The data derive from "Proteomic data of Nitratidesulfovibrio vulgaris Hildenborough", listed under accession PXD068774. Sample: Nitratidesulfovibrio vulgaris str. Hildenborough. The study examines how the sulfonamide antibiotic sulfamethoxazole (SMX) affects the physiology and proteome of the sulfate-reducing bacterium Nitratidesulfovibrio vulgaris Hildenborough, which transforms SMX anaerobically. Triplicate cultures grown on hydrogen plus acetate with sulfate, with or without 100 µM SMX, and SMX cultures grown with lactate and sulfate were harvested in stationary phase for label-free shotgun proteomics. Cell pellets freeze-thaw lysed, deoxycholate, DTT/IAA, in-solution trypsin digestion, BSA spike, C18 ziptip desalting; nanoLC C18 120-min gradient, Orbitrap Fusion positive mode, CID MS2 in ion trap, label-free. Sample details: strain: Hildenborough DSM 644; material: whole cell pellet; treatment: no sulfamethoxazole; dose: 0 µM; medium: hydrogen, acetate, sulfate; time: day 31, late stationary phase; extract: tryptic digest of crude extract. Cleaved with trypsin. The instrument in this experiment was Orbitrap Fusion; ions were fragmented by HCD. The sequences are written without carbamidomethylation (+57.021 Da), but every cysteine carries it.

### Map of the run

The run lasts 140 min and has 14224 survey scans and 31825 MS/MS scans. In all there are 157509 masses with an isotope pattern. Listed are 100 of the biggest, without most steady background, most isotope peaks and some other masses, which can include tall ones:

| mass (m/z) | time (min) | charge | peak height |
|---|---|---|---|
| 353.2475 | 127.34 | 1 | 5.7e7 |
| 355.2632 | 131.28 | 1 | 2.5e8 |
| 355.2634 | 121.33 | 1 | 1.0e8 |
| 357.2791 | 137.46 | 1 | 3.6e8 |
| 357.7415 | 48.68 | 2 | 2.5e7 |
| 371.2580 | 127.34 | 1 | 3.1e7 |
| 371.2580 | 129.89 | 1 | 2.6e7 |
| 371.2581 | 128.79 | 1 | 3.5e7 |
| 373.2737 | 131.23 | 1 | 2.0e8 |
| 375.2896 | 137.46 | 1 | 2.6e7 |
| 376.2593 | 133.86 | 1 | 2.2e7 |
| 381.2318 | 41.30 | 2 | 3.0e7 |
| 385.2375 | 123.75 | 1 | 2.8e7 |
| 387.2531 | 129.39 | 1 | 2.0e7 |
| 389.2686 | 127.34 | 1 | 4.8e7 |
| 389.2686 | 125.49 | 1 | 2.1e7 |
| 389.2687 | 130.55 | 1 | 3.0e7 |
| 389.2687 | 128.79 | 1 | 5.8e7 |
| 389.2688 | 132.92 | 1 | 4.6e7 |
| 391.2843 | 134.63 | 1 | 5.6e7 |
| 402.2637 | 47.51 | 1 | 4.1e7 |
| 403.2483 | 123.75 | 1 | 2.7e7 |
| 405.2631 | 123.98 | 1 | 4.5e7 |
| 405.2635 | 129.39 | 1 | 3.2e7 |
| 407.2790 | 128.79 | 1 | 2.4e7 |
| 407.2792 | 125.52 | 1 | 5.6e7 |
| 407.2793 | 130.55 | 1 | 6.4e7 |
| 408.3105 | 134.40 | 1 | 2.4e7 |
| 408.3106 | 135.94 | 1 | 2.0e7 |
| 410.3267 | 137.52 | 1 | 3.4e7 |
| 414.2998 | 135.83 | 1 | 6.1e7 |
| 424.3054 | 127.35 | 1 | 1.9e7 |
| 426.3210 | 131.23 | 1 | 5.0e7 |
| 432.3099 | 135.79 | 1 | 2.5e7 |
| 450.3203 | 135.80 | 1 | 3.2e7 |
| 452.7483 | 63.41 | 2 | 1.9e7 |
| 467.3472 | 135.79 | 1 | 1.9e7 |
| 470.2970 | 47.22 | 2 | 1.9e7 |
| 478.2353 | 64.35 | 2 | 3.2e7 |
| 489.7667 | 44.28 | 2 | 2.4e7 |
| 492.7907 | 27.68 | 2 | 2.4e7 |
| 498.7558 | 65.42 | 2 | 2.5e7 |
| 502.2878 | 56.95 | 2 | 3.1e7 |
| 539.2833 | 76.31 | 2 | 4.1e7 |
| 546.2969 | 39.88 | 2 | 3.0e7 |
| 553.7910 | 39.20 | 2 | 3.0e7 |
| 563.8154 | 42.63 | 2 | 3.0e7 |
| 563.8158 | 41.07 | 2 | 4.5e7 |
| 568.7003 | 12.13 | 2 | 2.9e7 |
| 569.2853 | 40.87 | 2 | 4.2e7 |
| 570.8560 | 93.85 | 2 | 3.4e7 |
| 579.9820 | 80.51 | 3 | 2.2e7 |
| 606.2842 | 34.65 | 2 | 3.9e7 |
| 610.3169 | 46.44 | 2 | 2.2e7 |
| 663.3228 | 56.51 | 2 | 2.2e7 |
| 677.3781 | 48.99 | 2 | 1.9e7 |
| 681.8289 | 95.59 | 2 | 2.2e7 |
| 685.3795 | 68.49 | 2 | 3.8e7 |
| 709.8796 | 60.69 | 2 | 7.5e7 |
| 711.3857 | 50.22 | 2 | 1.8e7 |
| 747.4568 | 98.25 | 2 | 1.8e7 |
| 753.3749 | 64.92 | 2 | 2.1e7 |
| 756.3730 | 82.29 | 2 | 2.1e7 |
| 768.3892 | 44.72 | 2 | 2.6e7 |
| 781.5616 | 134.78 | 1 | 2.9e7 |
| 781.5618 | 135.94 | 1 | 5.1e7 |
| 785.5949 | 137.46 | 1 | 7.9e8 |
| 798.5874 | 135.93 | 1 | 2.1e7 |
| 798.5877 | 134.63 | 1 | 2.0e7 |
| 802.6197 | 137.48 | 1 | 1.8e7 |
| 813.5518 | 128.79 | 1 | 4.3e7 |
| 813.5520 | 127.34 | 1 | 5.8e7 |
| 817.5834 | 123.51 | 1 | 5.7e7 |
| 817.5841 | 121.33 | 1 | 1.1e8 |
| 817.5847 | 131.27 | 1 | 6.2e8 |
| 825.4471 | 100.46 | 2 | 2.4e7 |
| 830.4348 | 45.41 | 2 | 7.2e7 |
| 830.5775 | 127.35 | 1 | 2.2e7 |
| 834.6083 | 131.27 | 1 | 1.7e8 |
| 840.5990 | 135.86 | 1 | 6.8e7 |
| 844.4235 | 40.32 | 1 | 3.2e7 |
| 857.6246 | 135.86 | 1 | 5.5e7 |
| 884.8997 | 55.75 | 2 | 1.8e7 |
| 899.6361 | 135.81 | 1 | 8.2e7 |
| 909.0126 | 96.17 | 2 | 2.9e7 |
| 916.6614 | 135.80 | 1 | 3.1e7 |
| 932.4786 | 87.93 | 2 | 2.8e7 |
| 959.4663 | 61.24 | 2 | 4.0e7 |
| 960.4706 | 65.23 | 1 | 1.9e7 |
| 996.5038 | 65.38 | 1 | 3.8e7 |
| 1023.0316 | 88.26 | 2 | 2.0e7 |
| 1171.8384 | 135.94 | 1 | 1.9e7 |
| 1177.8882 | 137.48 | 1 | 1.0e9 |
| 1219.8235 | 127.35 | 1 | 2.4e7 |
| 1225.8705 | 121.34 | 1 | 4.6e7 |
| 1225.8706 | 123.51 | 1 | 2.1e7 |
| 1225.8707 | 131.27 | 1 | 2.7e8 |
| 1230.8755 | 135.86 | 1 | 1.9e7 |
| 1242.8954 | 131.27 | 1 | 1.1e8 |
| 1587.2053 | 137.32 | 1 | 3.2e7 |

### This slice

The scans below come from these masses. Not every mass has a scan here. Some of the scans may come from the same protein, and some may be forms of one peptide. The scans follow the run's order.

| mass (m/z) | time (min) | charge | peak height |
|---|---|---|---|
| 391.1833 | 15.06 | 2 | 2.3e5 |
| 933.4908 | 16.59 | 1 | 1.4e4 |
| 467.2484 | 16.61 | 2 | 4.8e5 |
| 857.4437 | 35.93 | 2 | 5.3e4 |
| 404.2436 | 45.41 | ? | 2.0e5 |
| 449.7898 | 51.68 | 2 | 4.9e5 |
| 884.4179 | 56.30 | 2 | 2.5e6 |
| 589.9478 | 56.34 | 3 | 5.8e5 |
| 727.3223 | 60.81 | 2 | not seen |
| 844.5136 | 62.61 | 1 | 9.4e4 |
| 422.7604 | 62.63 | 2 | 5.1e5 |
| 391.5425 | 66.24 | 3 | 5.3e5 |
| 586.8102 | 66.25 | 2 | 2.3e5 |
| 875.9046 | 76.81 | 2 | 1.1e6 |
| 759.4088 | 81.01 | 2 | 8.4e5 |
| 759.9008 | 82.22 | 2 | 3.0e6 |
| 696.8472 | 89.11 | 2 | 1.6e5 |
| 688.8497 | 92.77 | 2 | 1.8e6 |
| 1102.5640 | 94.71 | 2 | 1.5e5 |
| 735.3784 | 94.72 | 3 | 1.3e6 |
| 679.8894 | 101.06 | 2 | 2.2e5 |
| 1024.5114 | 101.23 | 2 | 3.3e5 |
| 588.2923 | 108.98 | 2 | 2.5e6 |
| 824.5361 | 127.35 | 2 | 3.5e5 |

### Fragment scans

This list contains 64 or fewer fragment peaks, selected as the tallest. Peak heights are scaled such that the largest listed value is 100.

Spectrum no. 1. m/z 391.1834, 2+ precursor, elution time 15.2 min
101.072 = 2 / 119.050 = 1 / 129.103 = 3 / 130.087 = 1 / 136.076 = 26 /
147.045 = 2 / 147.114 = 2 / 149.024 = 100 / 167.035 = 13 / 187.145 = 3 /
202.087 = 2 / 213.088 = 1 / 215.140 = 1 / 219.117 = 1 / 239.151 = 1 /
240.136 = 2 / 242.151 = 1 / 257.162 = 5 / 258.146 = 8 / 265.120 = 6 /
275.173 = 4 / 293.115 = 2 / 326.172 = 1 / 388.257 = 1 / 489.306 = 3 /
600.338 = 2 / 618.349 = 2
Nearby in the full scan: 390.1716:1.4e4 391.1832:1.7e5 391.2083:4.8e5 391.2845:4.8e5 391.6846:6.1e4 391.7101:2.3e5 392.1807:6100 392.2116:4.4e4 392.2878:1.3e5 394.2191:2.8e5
Suggested sequence: GAGGYSNR
Certainty: possible
Annotation:
101.07	a2
136.08	imm(Y)

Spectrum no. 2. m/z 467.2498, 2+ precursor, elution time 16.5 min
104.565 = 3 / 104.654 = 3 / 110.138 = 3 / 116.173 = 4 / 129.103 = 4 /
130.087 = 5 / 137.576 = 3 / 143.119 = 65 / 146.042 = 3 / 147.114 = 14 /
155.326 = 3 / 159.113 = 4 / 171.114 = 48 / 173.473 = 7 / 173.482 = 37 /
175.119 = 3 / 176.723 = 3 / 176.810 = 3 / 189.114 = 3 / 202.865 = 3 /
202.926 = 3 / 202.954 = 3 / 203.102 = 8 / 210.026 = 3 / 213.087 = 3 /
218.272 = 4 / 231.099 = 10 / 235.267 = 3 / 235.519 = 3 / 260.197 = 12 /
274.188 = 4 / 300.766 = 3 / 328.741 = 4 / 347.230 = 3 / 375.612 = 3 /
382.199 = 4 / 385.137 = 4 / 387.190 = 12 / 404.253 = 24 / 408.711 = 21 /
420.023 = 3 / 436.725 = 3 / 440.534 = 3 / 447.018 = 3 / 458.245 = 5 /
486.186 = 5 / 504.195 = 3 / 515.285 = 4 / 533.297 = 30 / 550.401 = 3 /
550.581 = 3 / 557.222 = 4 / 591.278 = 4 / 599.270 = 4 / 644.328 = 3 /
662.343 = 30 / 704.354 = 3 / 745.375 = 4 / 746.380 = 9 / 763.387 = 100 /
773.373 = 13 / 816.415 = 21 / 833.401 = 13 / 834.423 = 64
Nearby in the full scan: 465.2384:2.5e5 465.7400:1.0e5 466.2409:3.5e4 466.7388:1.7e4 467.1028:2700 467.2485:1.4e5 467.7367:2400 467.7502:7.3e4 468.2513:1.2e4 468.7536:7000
Suggested sequence: VATEEGSIK
Certainty: confident
Annotation:
129.10	y1-H2O
130.09	y1-NH3
143.12	a2
147.11	y1
171.11	b2
203.10	int(TE-CO)
213.09	int(TE-H2O)
231.10	int(TE)
260.20	y2
347.23	y3
382.20	y7++
387.19	int(EGSI)
404.25	y4
408.71	y8-H2O++
458.25	p-H2O++
515.29	y5-H2O
533.30	y5
644.33	y6-H2O
662.34	y6
745.38	y7-H2O
763.39	y7
816.42	y8-H2O
834.42	y8

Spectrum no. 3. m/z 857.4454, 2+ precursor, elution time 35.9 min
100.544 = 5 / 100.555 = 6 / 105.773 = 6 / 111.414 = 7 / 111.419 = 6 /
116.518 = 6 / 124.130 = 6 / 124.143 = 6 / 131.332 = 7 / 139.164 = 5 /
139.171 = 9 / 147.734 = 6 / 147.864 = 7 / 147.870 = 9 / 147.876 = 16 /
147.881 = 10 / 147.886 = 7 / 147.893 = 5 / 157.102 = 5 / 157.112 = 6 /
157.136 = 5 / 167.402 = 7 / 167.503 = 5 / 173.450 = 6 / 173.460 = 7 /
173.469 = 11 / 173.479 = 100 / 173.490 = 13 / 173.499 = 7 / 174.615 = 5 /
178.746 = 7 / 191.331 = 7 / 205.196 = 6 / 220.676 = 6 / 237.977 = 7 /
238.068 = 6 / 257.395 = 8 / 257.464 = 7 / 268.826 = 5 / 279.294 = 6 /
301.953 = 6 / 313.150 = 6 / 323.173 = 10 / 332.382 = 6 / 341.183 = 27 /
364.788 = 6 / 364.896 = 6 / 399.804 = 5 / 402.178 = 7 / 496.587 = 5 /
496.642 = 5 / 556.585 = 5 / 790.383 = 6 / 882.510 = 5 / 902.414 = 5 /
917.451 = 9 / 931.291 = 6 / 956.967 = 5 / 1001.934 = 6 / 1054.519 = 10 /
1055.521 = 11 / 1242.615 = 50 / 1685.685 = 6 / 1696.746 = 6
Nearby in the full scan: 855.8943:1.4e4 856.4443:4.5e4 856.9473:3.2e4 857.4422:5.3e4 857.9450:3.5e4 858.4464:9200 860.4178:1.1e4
Suggested sequence: no confident match

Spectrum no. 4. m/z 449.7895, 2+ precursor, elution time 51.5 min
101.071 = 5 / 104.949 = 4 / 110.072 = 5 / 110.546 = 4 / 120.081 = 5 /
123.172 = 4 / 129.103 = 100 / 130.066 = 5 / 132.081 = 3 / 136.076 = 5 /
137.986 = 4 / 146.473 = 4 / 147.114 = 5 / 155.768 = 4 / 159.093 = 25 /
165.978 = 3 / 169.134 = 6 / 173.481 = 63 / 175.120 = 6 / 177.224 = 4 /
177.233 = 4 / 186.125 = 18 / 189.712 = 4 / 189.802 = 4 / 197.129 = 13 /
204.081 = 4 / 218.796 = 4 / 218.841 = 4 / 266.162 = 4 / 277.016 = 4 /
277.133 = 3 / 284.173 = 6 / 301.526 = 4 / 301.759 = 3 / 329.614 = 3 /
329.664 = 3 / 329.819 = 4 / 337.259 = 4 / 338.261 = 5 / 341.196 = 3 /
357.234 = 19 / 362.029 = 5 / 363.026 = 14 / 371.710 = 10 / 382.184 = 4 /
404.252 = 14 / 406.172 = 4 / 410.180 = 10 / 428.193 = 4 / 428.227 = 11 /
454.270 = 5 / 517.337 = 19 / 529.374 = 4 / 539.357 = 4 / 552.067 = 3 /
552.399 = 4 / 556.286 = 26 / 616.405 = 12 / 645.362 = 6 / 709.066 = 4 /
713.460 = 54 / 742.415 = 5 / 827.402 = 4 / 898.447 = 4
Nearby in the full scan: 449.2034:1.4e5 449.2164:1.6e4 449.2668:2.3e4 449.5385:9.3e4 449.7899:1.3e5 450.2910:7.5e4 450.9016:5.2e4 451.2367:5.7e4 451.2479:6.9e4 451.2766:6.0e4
Suggested sequence: GKPVISGLK
Certainty: confident
Annotation:
129.10	y1-H2O
147.11	y1
186.13	b2
357.23	y7++
404.25	y4
454.27	int(PVISG)
517.34	y5
616.41	y6
713.46	y7

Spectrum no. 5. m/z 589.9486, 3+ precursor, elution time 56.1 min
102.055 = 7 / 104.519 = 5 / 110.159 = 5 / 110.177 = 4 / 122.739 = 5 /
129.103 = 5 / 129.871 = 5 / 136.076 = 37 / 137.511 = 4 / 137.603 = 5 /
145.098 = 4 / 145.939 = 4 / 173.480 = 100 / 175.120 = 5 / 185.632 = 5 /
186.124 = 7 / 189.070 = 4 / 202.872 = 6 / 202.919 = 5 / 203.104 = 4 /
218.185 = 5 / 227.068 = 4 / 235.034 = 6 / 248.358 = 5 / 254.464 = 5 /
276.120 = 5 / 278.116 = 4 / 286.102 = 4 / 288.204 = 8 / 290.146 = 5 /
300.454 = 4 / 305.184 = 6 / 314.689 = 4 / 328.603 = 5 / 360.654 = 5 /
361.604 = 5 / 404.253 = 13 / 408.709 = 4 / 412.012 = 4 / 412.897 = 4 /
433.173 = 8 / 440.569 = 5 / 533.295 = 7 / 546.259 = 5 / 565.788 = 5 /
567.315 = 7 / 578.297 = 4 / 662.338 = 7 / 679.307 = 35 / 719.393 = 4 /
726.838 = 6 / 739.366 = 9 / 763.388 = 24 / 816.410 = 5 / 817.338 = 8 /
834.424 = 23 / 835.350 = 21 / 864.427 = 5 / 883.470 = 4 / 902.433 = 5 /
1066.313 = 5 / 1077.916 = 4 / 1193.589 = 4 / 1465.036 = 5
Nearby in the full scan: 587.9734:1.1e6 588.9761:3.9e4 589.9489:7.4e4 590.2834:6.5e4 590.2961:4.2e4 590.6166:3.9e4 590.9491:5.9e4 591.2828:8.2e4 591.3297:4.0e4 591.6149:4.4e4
Relative to scan 2, the neutral mass is about 834.34 Da heavier. The peaks in common include that scan's y4, y5, y6, y7 and y8.
Suggested sequence: QEGYIEDVATEEGSIK
Certainty: probable
Annotation:
102.06	imm(E)
129.10	y1-H2O
136.08	imm(Y)
404.25	y4
408.71	y8-H2O++
533.30	y5
662.34	y6
763.39	y7
816.41	y8-H2O
817.34	b7-H2O
834.42	y8
835.35	b7
Further peaks fit a co-eluting peptide: YSISDTAEYGDYVTGK, 3+, precursor 590.27. Ions: y3 305.18, y5 567.32, y7 739.37, y8 902.43

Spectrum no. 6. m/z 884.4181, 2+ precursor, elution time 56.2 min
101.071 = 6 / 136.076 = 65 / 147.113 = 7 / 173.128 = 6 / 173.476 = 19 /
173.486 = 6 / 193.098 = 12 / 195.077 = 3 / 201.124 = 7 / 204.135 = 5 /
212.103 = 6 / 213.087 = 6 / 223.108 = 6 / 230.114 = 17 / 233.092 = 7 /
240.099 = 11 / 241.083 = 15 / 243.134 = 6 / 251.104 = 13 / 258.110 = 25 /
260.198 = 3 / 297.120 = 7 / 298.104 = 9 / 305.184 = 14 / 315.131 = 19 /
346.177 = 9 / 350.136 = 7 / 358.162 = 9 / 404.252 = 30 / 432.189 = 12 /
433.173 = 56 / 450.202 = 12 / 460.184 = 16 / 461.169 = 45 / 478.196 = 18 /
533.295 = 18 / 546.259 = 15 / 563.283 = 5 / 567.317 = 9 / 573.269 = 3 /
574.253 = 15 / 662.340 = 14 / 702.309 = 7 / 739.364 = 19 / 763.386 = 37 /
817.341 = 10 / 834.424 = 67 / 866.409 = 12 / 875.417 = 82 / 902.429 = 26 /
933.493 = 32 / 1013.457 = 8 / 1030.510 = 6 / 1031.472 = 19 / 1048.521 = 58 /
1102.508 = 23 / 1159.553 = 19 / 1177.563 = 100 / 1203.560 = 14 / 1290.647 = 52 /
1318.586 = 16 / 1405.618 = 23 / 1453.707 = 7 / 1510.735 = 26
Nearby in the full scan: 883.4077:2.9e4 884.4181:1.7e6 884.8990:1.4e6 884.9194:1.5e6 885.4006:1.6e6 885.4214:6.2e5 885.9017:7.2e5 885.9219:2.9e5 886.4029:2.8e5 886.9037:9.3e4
Same neutral mass as scan 5, in a different charge state and at about the same time. Shared peaks include scan 5's y4, y5, y6, y7 and y8.
Suggested sequence: QEGYIEDVATEEGSIK
Certainty: confident
Annotation:
101.07	a1
136.08	imm(Y)
147.11	y1
173.13	int(SI-CO)
201.12	int(SI)
230.11	a2
240.10	b2-H2O
241.08	b2-NH3
243.13	int(IE)
258.11	b2
260.20	y2
297.12	b3-H2O
298.10	b3-NH3
315.13	b3
350.14	int(EGY)
358.16	int(IED)
404.25	y4
450.20	a4
460.18	b4-H2O
461.17	b4-NH3
478.20	b4
533.30	y5
573.27	b5-H2O
574.25	b5-NH3
662.34	y6
702.31	b6-H2O
763.39	y7
817.34	b7-H2O
834.42	y8
875.42	p-H2O++
933.49	y9
1030.51	y10-H2O
1048.52	y10
1159.55	y11-H2O
1177.56	y11
1290.65	y12
1453.71	y13
1510.74	y14
Further peaks fit a co-eluting peptide: YSISDTAEYGDYVTGK, 2+, precursor 884.90. Ions: y2 204.14, b2 251.10, y3 305.18, y5 567.32, y7 739.36, y8 902.43, y9 1031.47, y10 1102.51, y11 1203.56, y12 1318.59, y13 1405.62

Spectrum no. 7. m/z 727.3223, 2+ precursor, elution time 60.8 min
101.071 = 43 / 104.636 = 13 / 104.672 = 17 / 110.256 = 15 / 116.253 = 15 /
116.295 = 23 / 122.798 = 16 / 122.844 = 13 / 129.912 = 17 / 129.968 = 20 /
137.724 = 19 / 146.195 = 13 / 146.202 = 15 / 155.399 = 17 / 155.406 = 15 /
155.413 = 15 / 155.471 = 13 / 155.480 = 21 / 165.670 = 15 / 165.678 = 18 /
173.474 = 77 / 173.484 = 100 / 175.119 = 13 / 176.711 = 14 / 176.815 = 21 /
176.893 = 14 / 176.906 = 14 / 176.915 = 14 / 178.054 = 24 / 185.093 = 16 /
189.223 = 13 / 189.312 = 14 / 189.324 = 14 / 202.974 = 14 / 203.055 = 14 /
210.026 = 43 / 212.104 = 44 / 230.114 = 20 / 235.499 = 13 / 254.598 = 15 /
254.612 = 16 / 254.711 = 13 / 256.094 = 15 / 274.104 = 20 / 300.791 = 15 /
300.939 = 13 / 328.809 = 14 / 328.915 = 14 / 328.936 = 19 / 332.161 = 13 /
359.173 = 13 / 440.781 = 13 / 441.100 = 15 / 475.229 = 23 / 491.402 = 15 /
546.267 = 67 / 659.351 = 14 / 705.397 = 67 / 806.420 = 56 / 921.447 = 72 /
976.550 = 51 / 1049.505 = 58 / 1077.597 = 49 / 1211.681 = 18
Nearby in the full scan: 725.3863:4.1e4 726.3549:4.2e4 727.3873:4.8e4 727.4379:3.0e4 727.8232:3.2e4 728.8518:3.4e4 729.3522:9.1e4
Suggested sequence: none found

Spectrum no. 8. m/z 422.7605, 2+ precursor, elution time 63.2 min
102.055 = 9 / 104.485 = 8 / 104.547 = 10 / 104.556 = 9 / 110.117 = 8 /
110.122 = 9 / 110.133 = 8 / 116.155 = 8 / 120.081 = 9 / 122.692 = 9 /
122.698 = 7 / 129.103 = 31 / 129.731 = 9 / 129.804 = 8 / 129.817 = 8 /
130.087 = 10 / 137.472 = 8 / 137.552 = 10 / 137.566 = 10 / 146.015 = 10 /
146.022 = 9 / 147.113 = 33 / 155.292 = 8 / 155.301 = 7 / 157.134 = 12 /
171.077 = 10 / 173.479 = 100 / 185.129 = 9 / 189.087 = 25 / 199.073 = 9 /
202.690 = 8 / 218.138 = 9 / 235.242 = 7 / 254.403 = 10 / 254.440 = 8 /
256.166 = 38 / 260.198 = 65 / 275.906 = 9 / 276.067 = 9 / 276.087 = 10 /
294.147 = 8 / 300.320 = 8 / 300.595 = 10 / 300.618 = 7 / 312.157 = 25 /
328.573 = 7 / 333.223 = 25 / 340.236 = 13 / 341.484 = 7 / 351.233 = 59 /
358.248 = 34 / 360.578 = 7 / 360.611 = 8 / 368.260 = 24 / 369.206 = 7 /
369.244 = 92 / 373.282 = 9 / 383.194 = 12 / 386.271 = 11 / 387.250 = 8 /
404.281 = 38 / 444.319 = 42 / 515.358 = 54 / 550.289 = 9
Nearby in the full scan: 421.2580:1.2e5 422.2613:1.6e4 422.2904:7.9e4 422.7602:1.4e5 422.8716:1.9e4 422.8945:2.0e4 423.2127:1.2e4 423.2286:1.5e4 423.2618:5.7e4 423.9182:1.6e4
Suggested sequence: ESLAAILK
Certainty: confident
Annotation:
102.06	a1
129.10	y1-H2O
130.09	y1-NH3
147.11	y1
189.09	a2
199.07	b2-H2O
256.17	int(LAA)
260.20	y2
312.16	b3-H2O
373.28	y3
383.19	b4-H2O
444.32	y4
515.36	y5

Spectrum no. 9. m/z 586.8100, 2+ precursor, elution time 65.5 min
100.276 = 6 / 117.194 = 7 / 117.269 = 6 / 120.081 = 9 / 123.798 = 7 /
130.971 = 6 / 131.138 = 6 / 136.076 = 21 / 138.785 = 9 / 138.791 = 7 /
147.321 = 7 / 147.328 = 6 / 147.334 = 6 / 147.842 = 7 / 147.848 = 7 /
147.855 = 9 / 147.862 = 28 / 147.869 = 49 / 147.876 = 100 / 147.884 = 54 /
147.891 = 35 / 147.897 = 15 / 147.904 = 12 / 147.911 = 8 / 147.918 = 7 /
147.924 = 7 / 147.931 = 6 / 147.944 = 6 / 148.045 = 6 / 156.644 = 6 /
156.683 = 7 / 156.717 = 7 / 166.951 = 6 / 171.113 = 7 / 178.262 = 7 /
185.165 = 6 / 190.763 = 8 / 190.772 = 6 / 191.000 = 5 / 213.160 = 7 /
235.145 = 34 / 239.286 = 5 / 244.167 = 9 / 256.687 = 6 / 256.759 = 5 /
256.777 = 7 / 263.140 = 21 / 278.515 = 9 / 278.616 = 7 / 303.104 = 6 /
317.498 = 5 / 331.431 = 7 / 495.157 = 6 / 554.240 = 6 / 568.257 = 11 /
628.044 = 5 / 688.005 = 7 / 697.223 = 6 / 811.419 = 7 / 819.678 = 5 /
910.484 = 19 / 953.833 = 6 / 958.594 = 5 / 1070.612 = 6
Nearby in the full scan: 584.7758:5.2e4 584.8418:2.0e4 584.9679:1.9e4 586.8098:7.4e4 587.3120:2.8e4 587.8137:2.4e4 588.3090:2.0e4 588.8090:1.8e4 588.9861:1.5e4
Suggested sequence: VYVGMHEIPK
Certainty: probable
Annotation:
136.08	imm(Y)
235.15	a2
244.17	y2
263.14	b2
811.42	y7
910.48	y8

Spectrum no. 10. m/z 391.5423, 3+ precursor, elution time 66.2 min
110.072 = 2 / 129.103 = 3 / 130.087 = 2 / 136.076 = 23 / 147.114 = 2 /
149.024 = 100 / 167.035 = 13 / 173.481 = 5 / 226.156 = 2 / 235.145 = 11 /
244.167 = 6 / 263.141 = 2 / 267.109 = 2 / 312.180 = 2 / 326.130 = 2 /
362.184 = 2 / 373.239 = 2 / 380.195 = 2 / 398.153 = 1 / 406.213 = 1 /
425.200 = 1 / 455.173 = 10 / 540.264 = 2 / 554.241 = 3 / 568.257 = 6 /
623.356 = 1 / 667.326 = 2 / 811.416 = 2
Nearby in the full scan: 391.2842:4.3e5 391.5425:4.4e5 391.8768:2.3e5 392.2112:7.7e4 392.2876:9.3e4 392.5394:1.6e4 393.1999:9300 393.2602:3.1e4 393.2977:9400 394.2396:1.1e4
The same neutral mass as scan 9, at another charge. The peaks in common include that scan's b2, y2 and y7.
Suggested sequence: VYVGMHEIPK
Certainty: confident
Annotation:
110.07	imm(H)
129.10	y1-H2O
130.09	y1-NH3
136.08	imm(Y)
147.11	y1
226.16	y2-H2O
235.15	a2
244.17	y2
263.14	b2
312.18	y5++
326.13	int(GMH)
362.18	int(HEI-H2O)
380.20	int(HEI)
398.15	int(MHE)
406.21	y7++
425.20	int(VGMH)
455.17	int(GMHE)
623.36	y5
811.42	y7

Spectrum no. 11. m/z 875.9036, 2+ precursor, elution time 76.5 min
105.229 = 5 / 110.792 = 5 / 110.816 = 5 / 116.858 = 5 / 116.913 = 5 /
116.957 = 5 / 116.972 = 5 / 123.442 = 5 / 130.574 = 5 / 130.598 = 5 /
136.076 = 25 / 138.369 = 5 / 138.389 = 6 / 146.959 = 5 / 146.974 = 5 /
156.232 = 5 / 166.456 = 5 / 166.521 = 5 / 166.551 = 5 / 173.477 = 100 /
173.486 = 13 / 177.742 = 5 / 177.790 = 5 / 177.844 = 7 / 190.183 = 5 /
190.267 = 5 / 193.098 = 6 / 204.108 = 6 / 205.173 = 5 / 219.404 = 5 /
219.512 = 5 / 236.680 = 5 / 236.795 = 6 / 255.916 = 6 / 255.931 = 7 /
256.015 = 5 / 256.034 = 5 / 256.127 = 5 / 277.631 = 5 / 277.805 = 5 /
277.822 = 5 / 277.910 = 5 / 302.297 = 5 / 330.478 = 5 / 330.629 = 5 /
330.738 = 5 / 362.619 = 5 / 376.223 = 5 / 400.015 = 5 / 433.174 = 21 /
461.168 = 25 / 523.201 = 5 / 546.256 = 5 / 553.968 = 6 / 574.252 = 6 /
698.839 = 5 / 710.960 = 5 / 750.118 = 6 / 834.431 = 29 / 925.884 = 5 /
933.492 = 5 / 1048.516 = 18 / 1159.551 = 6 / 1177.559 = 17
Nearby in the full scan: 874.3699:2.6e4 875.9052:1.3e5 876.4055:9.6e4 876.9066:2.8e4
Compared with scan 6, the neutral mass is about 17.03 Da lighter. Recurring here: scan 6's y8, y9, y10 and y11. Moved by the same mass: that scan's b4 to 461.17.
Suggested sequence: [Gln->pyro-Glu]-QEGYIEDVATEEGSIK
Certainty: probable
Annotation:
136.08	imm(Y)
433.17	a4
461.17	b4
546.26	a5
574.25	b5
834.43	y8
933.49	y9
1048.52	y10
1159.55	y11-H2O
1177.56	y11

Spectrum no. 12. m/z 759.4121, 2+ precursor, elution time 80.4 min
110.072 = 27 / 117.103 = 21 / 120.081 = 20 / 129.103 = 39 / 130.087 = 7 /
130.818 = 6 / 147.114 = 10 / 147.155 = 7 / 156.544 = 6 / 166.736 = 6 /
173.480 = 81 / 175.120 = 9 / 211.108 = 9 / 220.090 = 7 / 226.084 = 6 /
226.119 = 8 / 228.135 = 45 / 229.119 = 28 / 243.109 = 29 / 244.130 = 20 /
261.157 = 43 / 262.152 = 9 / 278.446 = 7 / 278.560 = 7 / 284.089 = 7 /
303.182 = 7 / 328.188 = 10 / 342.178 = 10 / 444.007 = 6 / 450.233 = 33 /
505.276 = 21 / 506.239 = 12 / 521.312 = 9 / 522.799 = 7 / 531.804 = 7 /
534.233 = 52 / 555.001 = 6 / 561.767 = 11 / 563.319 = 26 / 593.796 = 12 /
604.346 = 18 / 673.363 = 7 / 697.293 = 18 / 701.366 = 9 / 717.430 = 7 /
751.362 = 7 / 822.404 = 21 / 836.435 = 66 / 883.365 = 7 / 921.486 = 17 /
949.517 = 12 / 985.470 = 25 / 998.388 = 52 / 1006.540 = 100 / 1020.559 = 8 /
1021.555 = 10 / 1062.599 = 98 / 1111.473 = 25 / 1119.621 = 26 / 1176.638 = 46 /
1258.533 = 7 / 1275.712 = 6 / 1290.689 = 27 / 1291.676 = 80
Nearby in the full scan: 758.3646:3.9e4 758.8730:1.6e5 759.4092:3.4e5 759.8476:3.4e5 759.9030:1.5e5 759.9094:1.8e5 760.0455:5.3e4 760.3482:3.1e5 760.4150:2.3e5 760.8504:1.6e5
Suggested sequence: VQNGLGICILSTSR
Certainty: confident
Annotation:
175.12	y1
211.11	b2-NH3
228.14	b2
262.15	y2
342.18	b3
450.23	y4
563.32	y5
701.37	y13-NH3++
836.44	y7
949.52	y8
1006.54	y9
1119.62	y10
1176.64	y11
1290.69	y12

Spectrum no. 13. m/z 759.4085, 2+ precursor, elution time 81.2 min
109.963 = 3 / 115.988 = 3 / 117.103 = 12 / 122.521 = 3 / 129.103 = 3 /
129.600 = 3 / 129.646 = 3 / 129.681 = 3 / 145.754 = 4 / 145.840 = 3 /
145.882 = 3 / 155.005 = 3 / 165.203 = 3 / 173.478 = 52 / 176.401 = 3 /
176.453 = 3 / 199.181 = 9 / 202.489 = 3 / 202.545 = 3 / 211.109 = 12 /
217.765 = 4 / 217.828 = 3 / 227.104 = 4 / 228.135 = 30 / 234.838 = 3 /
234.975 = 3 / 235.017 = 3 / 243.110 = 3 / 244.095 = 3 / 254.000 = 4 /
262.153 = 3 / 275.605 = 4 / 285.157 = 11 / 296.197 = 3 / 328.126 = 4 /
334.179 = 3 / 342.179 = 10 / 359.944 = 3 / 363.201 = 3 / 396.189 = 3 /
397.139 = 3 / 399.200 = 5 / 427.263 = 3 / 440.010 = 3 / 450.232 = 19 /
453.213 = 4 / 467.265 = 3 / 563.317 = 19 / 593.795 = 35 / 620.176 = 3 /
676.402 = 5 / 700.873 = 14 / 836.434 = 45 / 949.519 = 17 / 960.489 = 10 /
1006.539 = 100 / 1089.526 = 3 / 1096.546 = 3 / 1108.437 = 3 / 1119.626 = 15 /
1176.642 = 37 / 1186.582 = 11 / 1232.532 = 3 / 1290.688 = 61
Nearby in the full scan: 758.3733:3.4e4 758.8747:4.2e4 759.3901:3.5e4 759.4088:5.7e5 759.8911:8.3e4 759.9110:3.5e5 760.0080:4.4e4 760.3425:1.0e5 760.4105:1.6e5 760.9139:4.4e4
The same precursor as scan 12. Recurring here: scan 12's y4, y5, y7, y8, y9, y10, y11 and y12.
Suggested sequence: VQNGLGICILSTSR
Certainty: confident
Annotation:
211.11	b2-NH3
228.14	b2
243.11	int(QN)
262.15	y2
285.16	int(NGL)
342.18	b3
363.20	y3
399.20	b4
450.23	y4
563.32	y5
676.40	y6
700.87	y13-H2O++
836.43	y7
949.52	y8
1006.54	y9
1119.63	y10
1176.64	y11
1290.69	y12

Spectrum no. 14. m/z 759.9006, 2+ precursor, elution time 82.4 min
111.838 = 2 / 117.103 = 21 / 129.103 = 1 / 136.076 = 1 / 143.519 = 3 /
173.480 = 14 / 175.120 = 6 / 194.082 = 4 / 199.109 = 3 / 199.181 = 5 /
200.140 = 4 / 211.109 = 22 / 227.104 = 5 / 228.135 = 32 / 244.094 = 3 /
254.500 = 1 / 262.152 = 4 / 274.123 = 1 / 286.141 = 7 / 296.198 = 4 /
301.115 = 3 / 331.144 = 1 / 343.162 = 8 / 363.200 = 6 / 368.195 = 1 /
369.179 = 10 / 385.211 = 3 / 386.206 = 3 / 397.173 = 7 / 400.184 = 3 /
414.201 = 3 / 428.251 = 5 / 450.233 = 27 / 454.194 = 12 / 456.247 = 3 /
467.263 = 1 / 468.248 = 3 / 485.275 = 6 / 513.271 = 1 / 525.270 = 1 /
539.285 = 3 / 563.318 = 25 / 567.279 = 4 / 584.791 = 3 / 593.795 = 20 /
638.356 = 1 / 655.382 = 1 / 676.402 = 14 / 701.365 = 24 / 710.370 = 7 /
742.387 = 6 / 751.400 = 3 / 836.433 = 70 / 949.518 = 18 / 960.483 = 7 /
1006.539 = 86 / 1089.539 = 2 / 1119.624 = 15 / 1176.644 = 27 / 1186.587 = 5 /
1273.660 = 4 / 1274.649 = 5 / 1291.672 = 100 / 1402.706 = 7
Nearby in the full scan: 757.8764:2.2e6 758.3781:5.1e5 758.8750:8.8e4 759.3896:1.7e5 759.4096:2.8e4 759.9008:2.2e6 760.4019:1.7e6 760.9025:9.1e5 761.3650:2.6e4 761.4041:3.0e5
Compared with scan 12, the neutral mass is about 0.98 Da heavier. The peaks in common include scan 12's y2, y4, y5, y7, y8, y9, y10 and y11. Moved by the same mass: scan 12's b3 to 343.16, y12 to 1291.67.
Suggested sequence: VQN[Deamidated]GLGICILSTSR
Certainty: confident
Annotation:
175.12	y1
200.14	a2
211.11	b2-NH3
228.14	b2
244.09	int(QN[Deamidated])
262.15	y2
274.12	int(IC)
286.14	int(N[Deamidated]GL)
301.12	int(QN[Deamidated]G)
331.14	int(GIC)
343.16	b3
363.20	y3
400.18	b4
414.20	int(QN[Deamidated]GL)
450.23	y4
485.28	a5
513.27	b5
563.32	y5
676.40	y6
701.37	y13-H2O++
710.37	y13++
836.43	y7
949.52	y8
1006.54	y9
1119.62	y10
1176.64	y11
1273.66	y12-H2O
1274.65	y12-NH3
1291.67	y12
1402.71	y13-NH3

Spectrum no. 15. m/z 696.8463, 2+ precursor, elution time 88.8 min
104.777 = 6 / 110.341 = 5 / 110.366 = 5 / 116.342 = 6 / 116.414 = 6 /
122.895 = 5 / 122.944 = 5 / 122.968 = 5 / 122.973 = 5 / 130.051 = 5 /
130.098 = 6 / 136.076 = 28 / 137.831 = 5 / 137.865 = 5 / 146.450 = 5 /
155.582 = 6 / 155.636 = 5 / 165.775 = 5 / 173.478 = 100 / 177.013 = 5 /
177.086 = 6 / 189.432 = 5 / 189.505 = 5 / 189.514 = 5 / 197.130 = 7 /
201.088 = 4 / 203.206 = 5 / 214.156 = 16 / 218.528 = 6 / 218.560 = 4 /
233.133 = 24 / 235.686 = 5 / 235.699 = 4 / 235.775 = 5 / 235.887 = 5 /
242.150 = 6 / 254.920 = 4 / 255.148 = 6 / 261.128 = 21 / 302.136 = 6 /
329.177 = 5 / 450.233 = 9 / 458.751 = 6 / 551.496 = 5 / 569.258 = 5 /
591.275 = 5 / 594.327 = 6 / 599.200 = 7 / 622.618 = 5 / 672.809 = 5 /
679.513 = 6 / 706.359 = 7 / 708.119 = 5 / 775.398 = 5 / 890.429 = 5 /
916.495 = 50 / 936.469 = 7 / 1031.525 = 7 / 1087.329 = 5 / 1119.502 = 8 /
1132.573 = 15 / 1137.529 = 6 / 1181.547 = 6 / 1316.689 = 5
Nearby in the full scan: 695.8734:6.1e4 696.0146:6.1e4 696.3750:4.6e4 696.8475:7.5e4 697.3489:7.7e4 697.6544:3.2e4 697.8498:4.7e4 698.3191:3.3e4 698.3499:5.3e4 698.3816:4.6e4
Suggested sequence: M[Oxidation]LTDPIADMLTR
Certainty: probable
Annotation:
197.13	b2-CH4SO
233.13	a2
261.13	b2
450.23	y8-NH3++
458.75	y8++
706.36	y6
916.50	y8
1031.53	y9
1132.57	y10

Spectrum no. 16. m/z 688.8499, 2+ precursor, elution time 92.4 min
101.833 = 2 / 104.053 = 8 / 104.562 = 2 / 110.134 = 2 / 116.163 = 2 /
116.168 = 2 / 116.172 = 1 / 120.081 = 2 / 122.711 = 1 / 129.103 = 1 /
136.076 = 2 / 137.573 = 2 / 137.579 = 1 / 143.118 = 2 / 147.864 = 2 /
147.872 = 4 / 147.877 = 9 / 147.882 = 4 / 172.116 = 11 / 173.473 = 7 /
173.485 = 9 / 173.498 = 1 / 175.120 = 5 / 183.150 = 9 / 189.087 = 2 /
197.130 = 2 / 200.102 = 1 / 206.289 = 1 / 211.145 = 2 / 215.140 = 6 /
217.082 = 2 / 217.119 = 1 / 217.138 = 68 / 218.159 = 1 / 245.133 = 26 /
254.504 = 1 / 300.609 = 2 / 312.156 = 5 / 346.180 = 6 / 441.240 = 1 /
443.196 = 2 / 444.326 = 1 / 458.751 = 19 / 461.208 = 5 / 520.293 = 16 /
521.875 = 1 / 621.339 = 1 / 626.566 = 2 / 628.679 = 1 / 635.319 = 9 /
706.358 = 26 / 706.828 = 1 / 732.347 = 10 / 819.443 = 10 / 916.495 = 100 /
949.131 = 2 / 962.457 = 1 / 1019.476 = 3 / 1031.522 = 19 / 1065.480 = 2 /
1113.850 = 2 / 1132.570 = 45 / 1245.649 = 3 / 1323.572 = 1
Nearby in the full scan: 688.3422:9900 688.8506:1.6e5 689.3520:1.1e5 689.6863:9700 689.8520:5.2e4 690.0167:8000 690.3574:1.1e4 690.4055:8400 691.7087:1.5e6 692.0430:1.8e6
Against scan 15, this peptide measures about 15.99 Da lighter. The peaks in common include scan 15's y6, y8, y8++, y9 and y10. Shifted by that mass: scan 15's b2 to 245.13.
Suggested sequence: MLTDPIADMLTR
Certainty: confident
Annotation:
104.05	imm(M)
175.12	y1
183.15	int(PI-CO)
189.09	int(TD-CO)
197.13	int(LT-H2O)
211.15	int(PI)
215.14	int(LT)
217.08	int(TD)
217.14	a2
245.13	b2
346.18	b3
443.20	b4-H2O
458.75	y8++
461.21	b4
520.29	y4
635.32	y5
706.36	y6
819.44	y7
916.50	y8
1031.52	y9
1132.57	y10
1245.65	y11

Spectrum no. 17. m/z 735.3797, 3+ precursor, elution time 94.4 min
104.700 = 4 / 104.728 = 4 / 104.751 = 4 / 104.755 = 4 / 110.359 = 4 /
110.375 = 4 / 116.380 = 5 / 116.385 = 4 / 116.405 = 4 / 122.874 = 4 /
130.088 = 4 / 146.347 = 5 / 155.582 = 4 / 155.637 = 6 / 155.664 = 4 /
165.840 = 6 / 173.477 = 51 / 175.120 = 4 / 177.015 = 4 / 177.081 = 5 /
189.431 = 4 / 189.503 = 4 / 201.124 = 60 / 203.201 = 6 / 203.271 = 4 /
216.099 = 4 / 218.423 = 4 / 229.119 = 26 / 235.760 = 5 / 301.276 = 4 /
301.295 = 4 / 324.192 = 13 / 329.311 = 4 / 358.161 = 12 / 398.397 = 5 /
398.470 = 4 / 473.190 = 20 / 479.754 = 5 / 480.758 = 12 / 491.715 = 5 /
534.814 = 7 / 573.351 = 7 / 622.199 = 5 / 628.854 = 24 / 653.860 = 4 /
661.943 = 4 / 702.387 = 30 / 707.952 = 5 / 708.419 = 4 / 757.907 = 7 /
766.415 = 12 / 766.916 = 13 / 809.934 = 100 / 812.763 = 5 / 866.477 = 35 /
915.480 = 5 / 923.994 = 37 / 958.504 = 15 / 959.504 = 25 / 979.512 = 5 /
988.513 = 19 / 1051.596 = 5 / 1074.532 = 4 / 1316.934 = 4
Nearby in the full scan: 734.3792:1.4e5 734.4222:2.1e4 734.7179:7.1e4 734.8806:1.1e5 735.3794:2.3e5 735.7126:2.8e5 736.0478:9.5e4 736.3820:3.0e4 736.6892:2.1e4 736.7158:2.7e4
Suggested sequence: DLEDISQFSTPAVLDEIRR
Certainty: confident
Annotation:
175.12	y1
201.12	a2
216.10	int(SQ)
229.12	b2
358.16	b3
473.19	b4
534.81	y9++
573.35	y4
628.85	y11++
702.39	y12++
757.91	y13-NH3++
766.42	y13++
766.92	y13++ isotope
809.93	y14++
866.48	y15++
915.48	y16-NH3++
923.99	y16++
979.51	y17-H2O++
988.51	y17++
1051.60	y9-NH3

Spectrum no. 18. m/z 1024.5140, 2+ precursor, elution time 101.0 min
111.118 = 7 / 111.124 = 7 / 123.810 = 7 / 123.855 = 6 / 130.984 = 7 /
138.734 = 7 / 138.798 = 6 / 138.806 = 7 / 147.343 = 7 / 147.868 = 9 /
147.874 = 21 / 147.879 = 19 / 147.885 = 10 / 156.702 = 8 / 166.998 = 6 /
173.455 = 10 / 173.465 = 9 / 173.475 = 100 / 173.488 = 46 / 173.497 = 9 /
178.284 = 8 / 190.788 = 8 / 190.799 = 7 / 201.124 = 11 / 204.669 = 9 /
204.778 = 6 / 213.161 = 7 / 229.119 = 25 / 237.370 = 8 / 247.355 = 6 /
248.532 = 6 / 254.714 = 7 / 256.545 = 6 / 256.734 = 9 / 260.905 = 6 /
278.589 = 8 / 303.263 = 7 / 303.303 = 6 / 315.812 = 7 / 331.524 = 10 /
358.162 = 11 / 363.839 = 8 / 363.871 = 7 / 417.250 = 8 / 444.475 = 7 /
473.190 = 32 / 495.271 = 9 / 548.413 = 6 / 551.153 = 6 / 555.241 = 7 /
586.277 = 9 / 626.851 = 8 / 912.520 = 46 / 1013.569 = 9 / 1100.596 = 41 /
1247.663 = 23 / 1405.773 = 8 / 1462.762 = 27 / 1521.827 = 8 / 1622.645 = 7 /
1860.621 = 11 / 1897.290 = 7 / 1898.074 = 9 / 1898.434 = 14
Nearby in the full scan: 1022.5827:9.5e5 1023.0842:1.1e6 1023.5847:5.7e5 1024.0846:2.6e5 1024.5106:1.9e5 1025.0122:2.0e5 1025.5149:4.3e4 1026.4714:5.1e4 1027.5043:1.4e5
Relative to scan 17, this peptide measures about 156.10 Da lighter. Recurring here: that scan's b2, b3 and b4. Shifted by that mass: that scan's y4 to 417.25 (y3 here).
Suggested sequence: DLEDISQFSTPAVLDEIR
Certainty: confident
Annotation:
201.12	a2
229.12	b2
358.16	b3
417.25	y3
473.19	b4
586.28	b5
912.52	y8
1013.57	y9
1100.60	y10
1247.66	y11
1462.76	y13

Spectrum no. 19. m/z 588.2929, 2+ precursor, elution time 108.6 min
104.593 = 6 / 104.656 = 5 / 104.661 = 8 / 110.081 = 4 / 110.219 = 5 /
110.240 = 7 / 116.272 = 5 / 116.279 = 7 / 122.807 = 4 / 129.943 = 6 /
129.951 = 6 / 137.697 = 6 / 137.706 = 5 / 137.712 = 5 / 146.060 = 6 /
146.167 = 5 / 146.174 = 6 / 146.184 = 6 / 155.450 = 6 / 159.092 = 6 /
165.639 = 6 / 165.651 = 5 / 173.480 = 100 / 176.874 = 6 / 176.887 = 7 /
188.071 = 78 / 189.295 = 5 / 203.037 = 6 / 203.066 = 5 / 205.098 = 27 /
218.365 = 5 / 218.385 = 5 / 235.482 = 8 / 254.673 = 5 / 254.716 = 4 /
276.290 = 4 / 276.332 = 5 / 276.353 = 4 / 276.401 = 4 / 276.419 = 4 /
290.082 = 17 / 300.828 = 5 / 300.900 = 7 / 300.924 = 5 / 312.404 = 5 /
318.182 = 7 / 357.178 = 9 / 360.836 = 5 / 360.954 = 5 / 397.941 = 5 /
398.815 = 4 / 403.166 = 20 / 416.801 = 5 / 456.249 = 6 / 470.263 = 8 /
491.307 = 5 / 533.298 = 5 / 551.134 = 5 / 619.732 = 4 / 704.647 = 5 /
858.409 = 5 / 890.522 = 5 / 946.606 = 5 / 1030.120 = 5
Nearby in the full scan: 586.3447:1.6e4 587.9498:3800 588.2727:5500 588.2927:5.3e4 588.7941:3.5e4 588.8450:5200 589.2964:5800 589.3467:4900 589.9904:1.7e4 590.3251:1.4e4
Suggested sequence: VGGELLCEIW
Certainty: likely
Annotation:
159.09	imm(W)
205.10	y1
318.18	y2
456.25	b5
858.41	b8

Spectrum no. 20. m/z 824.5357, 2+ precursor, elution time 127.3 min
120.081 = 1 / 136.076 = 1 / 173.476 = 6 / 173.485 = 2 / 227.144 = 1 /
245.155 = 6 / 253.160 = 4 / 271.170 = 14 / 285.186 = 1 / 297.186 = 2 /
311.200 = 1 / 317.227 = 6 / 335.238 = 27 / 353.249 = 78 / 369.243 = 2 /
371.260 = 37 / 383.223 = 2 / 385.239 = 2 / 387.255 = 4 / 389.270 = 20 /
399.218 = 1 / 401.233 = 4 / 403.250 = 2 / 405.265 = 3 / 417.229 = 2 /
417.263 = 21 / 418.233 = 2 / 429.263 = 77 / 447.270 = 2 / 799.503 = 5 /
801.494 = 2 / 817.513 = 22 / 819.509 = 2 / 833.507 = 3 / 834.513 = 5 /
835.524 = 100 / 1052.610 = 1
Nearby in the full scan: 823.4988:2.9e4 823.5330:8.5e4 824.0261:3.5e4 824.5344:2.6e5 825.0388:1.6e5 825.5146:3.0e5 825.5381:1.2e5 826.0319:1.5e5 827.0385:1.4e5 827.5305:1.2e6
Suggested sequence: no peptide assigned

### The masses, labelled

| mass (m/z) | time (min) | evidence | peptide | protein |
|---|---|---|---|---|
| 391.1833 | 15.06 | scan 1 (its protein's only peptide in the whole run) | GAGGYSNR (uncertain) | Capsular polysaccharide transport protein, putative (Q726G8), if the peptide is right (rests on one peptide) |
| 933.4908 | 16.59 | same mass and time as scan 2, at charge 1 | VATEEGSIK | rpsH |
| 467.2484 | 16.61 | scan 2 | VATEEGSIK | rpsH |
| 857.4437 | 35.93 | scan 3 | unassigned | - |
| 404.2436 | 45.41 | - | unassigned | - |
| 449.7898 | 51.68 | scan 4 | GKPVISGLK | rpsH |
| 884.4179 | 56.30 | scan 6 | QEGYIEDVATEEGSIK | rpsH |
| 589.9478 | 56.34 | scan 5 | QEGYIEDVATEEGSIK | rpsH |
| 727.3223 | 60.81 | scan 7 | unassigned | - |
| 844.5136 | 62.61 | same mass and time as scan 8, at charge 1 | ESLAAILK | rpsH |
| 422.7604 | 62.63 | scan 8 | ESLAAILK | rpsH |
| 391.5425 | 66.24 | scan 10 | VYVGMHEIPK | rpsH |
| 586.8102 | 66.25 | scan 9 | VYVGMHEIPK | rpsH |
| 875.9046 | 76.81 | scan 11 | [Gln->pyro-Glu]-QEGYIEDVATEEGSIK | rpsH |
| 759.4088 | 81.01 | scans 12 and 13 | VQNGLGICILSTSR | rpsH |
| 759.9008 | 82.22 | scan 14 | VQN[Deamidated]GLGICILSTSR | rpsH |
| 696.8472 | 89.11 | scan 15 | M[Oxidation]LTDPIADMLTR | rpsH |
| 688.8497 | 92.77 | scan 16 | MLTDPIADMLTR | rpsH |
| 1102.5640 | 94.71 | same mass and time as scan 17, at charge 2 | DLEDISQFSTPAVLDEIRR | Tim44-like domain-containing protein (Q727T3) |
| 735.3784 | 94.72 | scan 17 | DLEDISQFSTPAVLDEIRR | Tim44-like domain-containing protein (Q727T3) |
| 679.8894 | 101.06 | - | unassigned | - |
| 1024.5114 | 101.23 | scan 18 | DLEDISQFSTPAVLDEIR | Tim44-like domain-containing protein (Q727T3) |
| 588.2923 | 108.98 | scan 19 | VGGELLCEIW (uncertain) | rpsH, if the peptide is right |
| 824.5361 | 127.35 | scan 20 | unassigned | - |

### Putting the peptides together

- Scans 2, 4, 5, 6, 8, 9, 10, 11, 12, 13, 14, 15 and 16: 7 peptides of Small ribosomal subunit protein uS8 (rpsH, Q72CG6). These scans cover residues 1-12, 33-56, 64-72 and 81-104 of its 126 residues. Scan 19 may belong here too.
- Scans 17 and 18: 2 peptides of Tim44-like domain-containing protein (DVU_2771, Q727T3). These scans cover residues 225-243 of its 321 residues.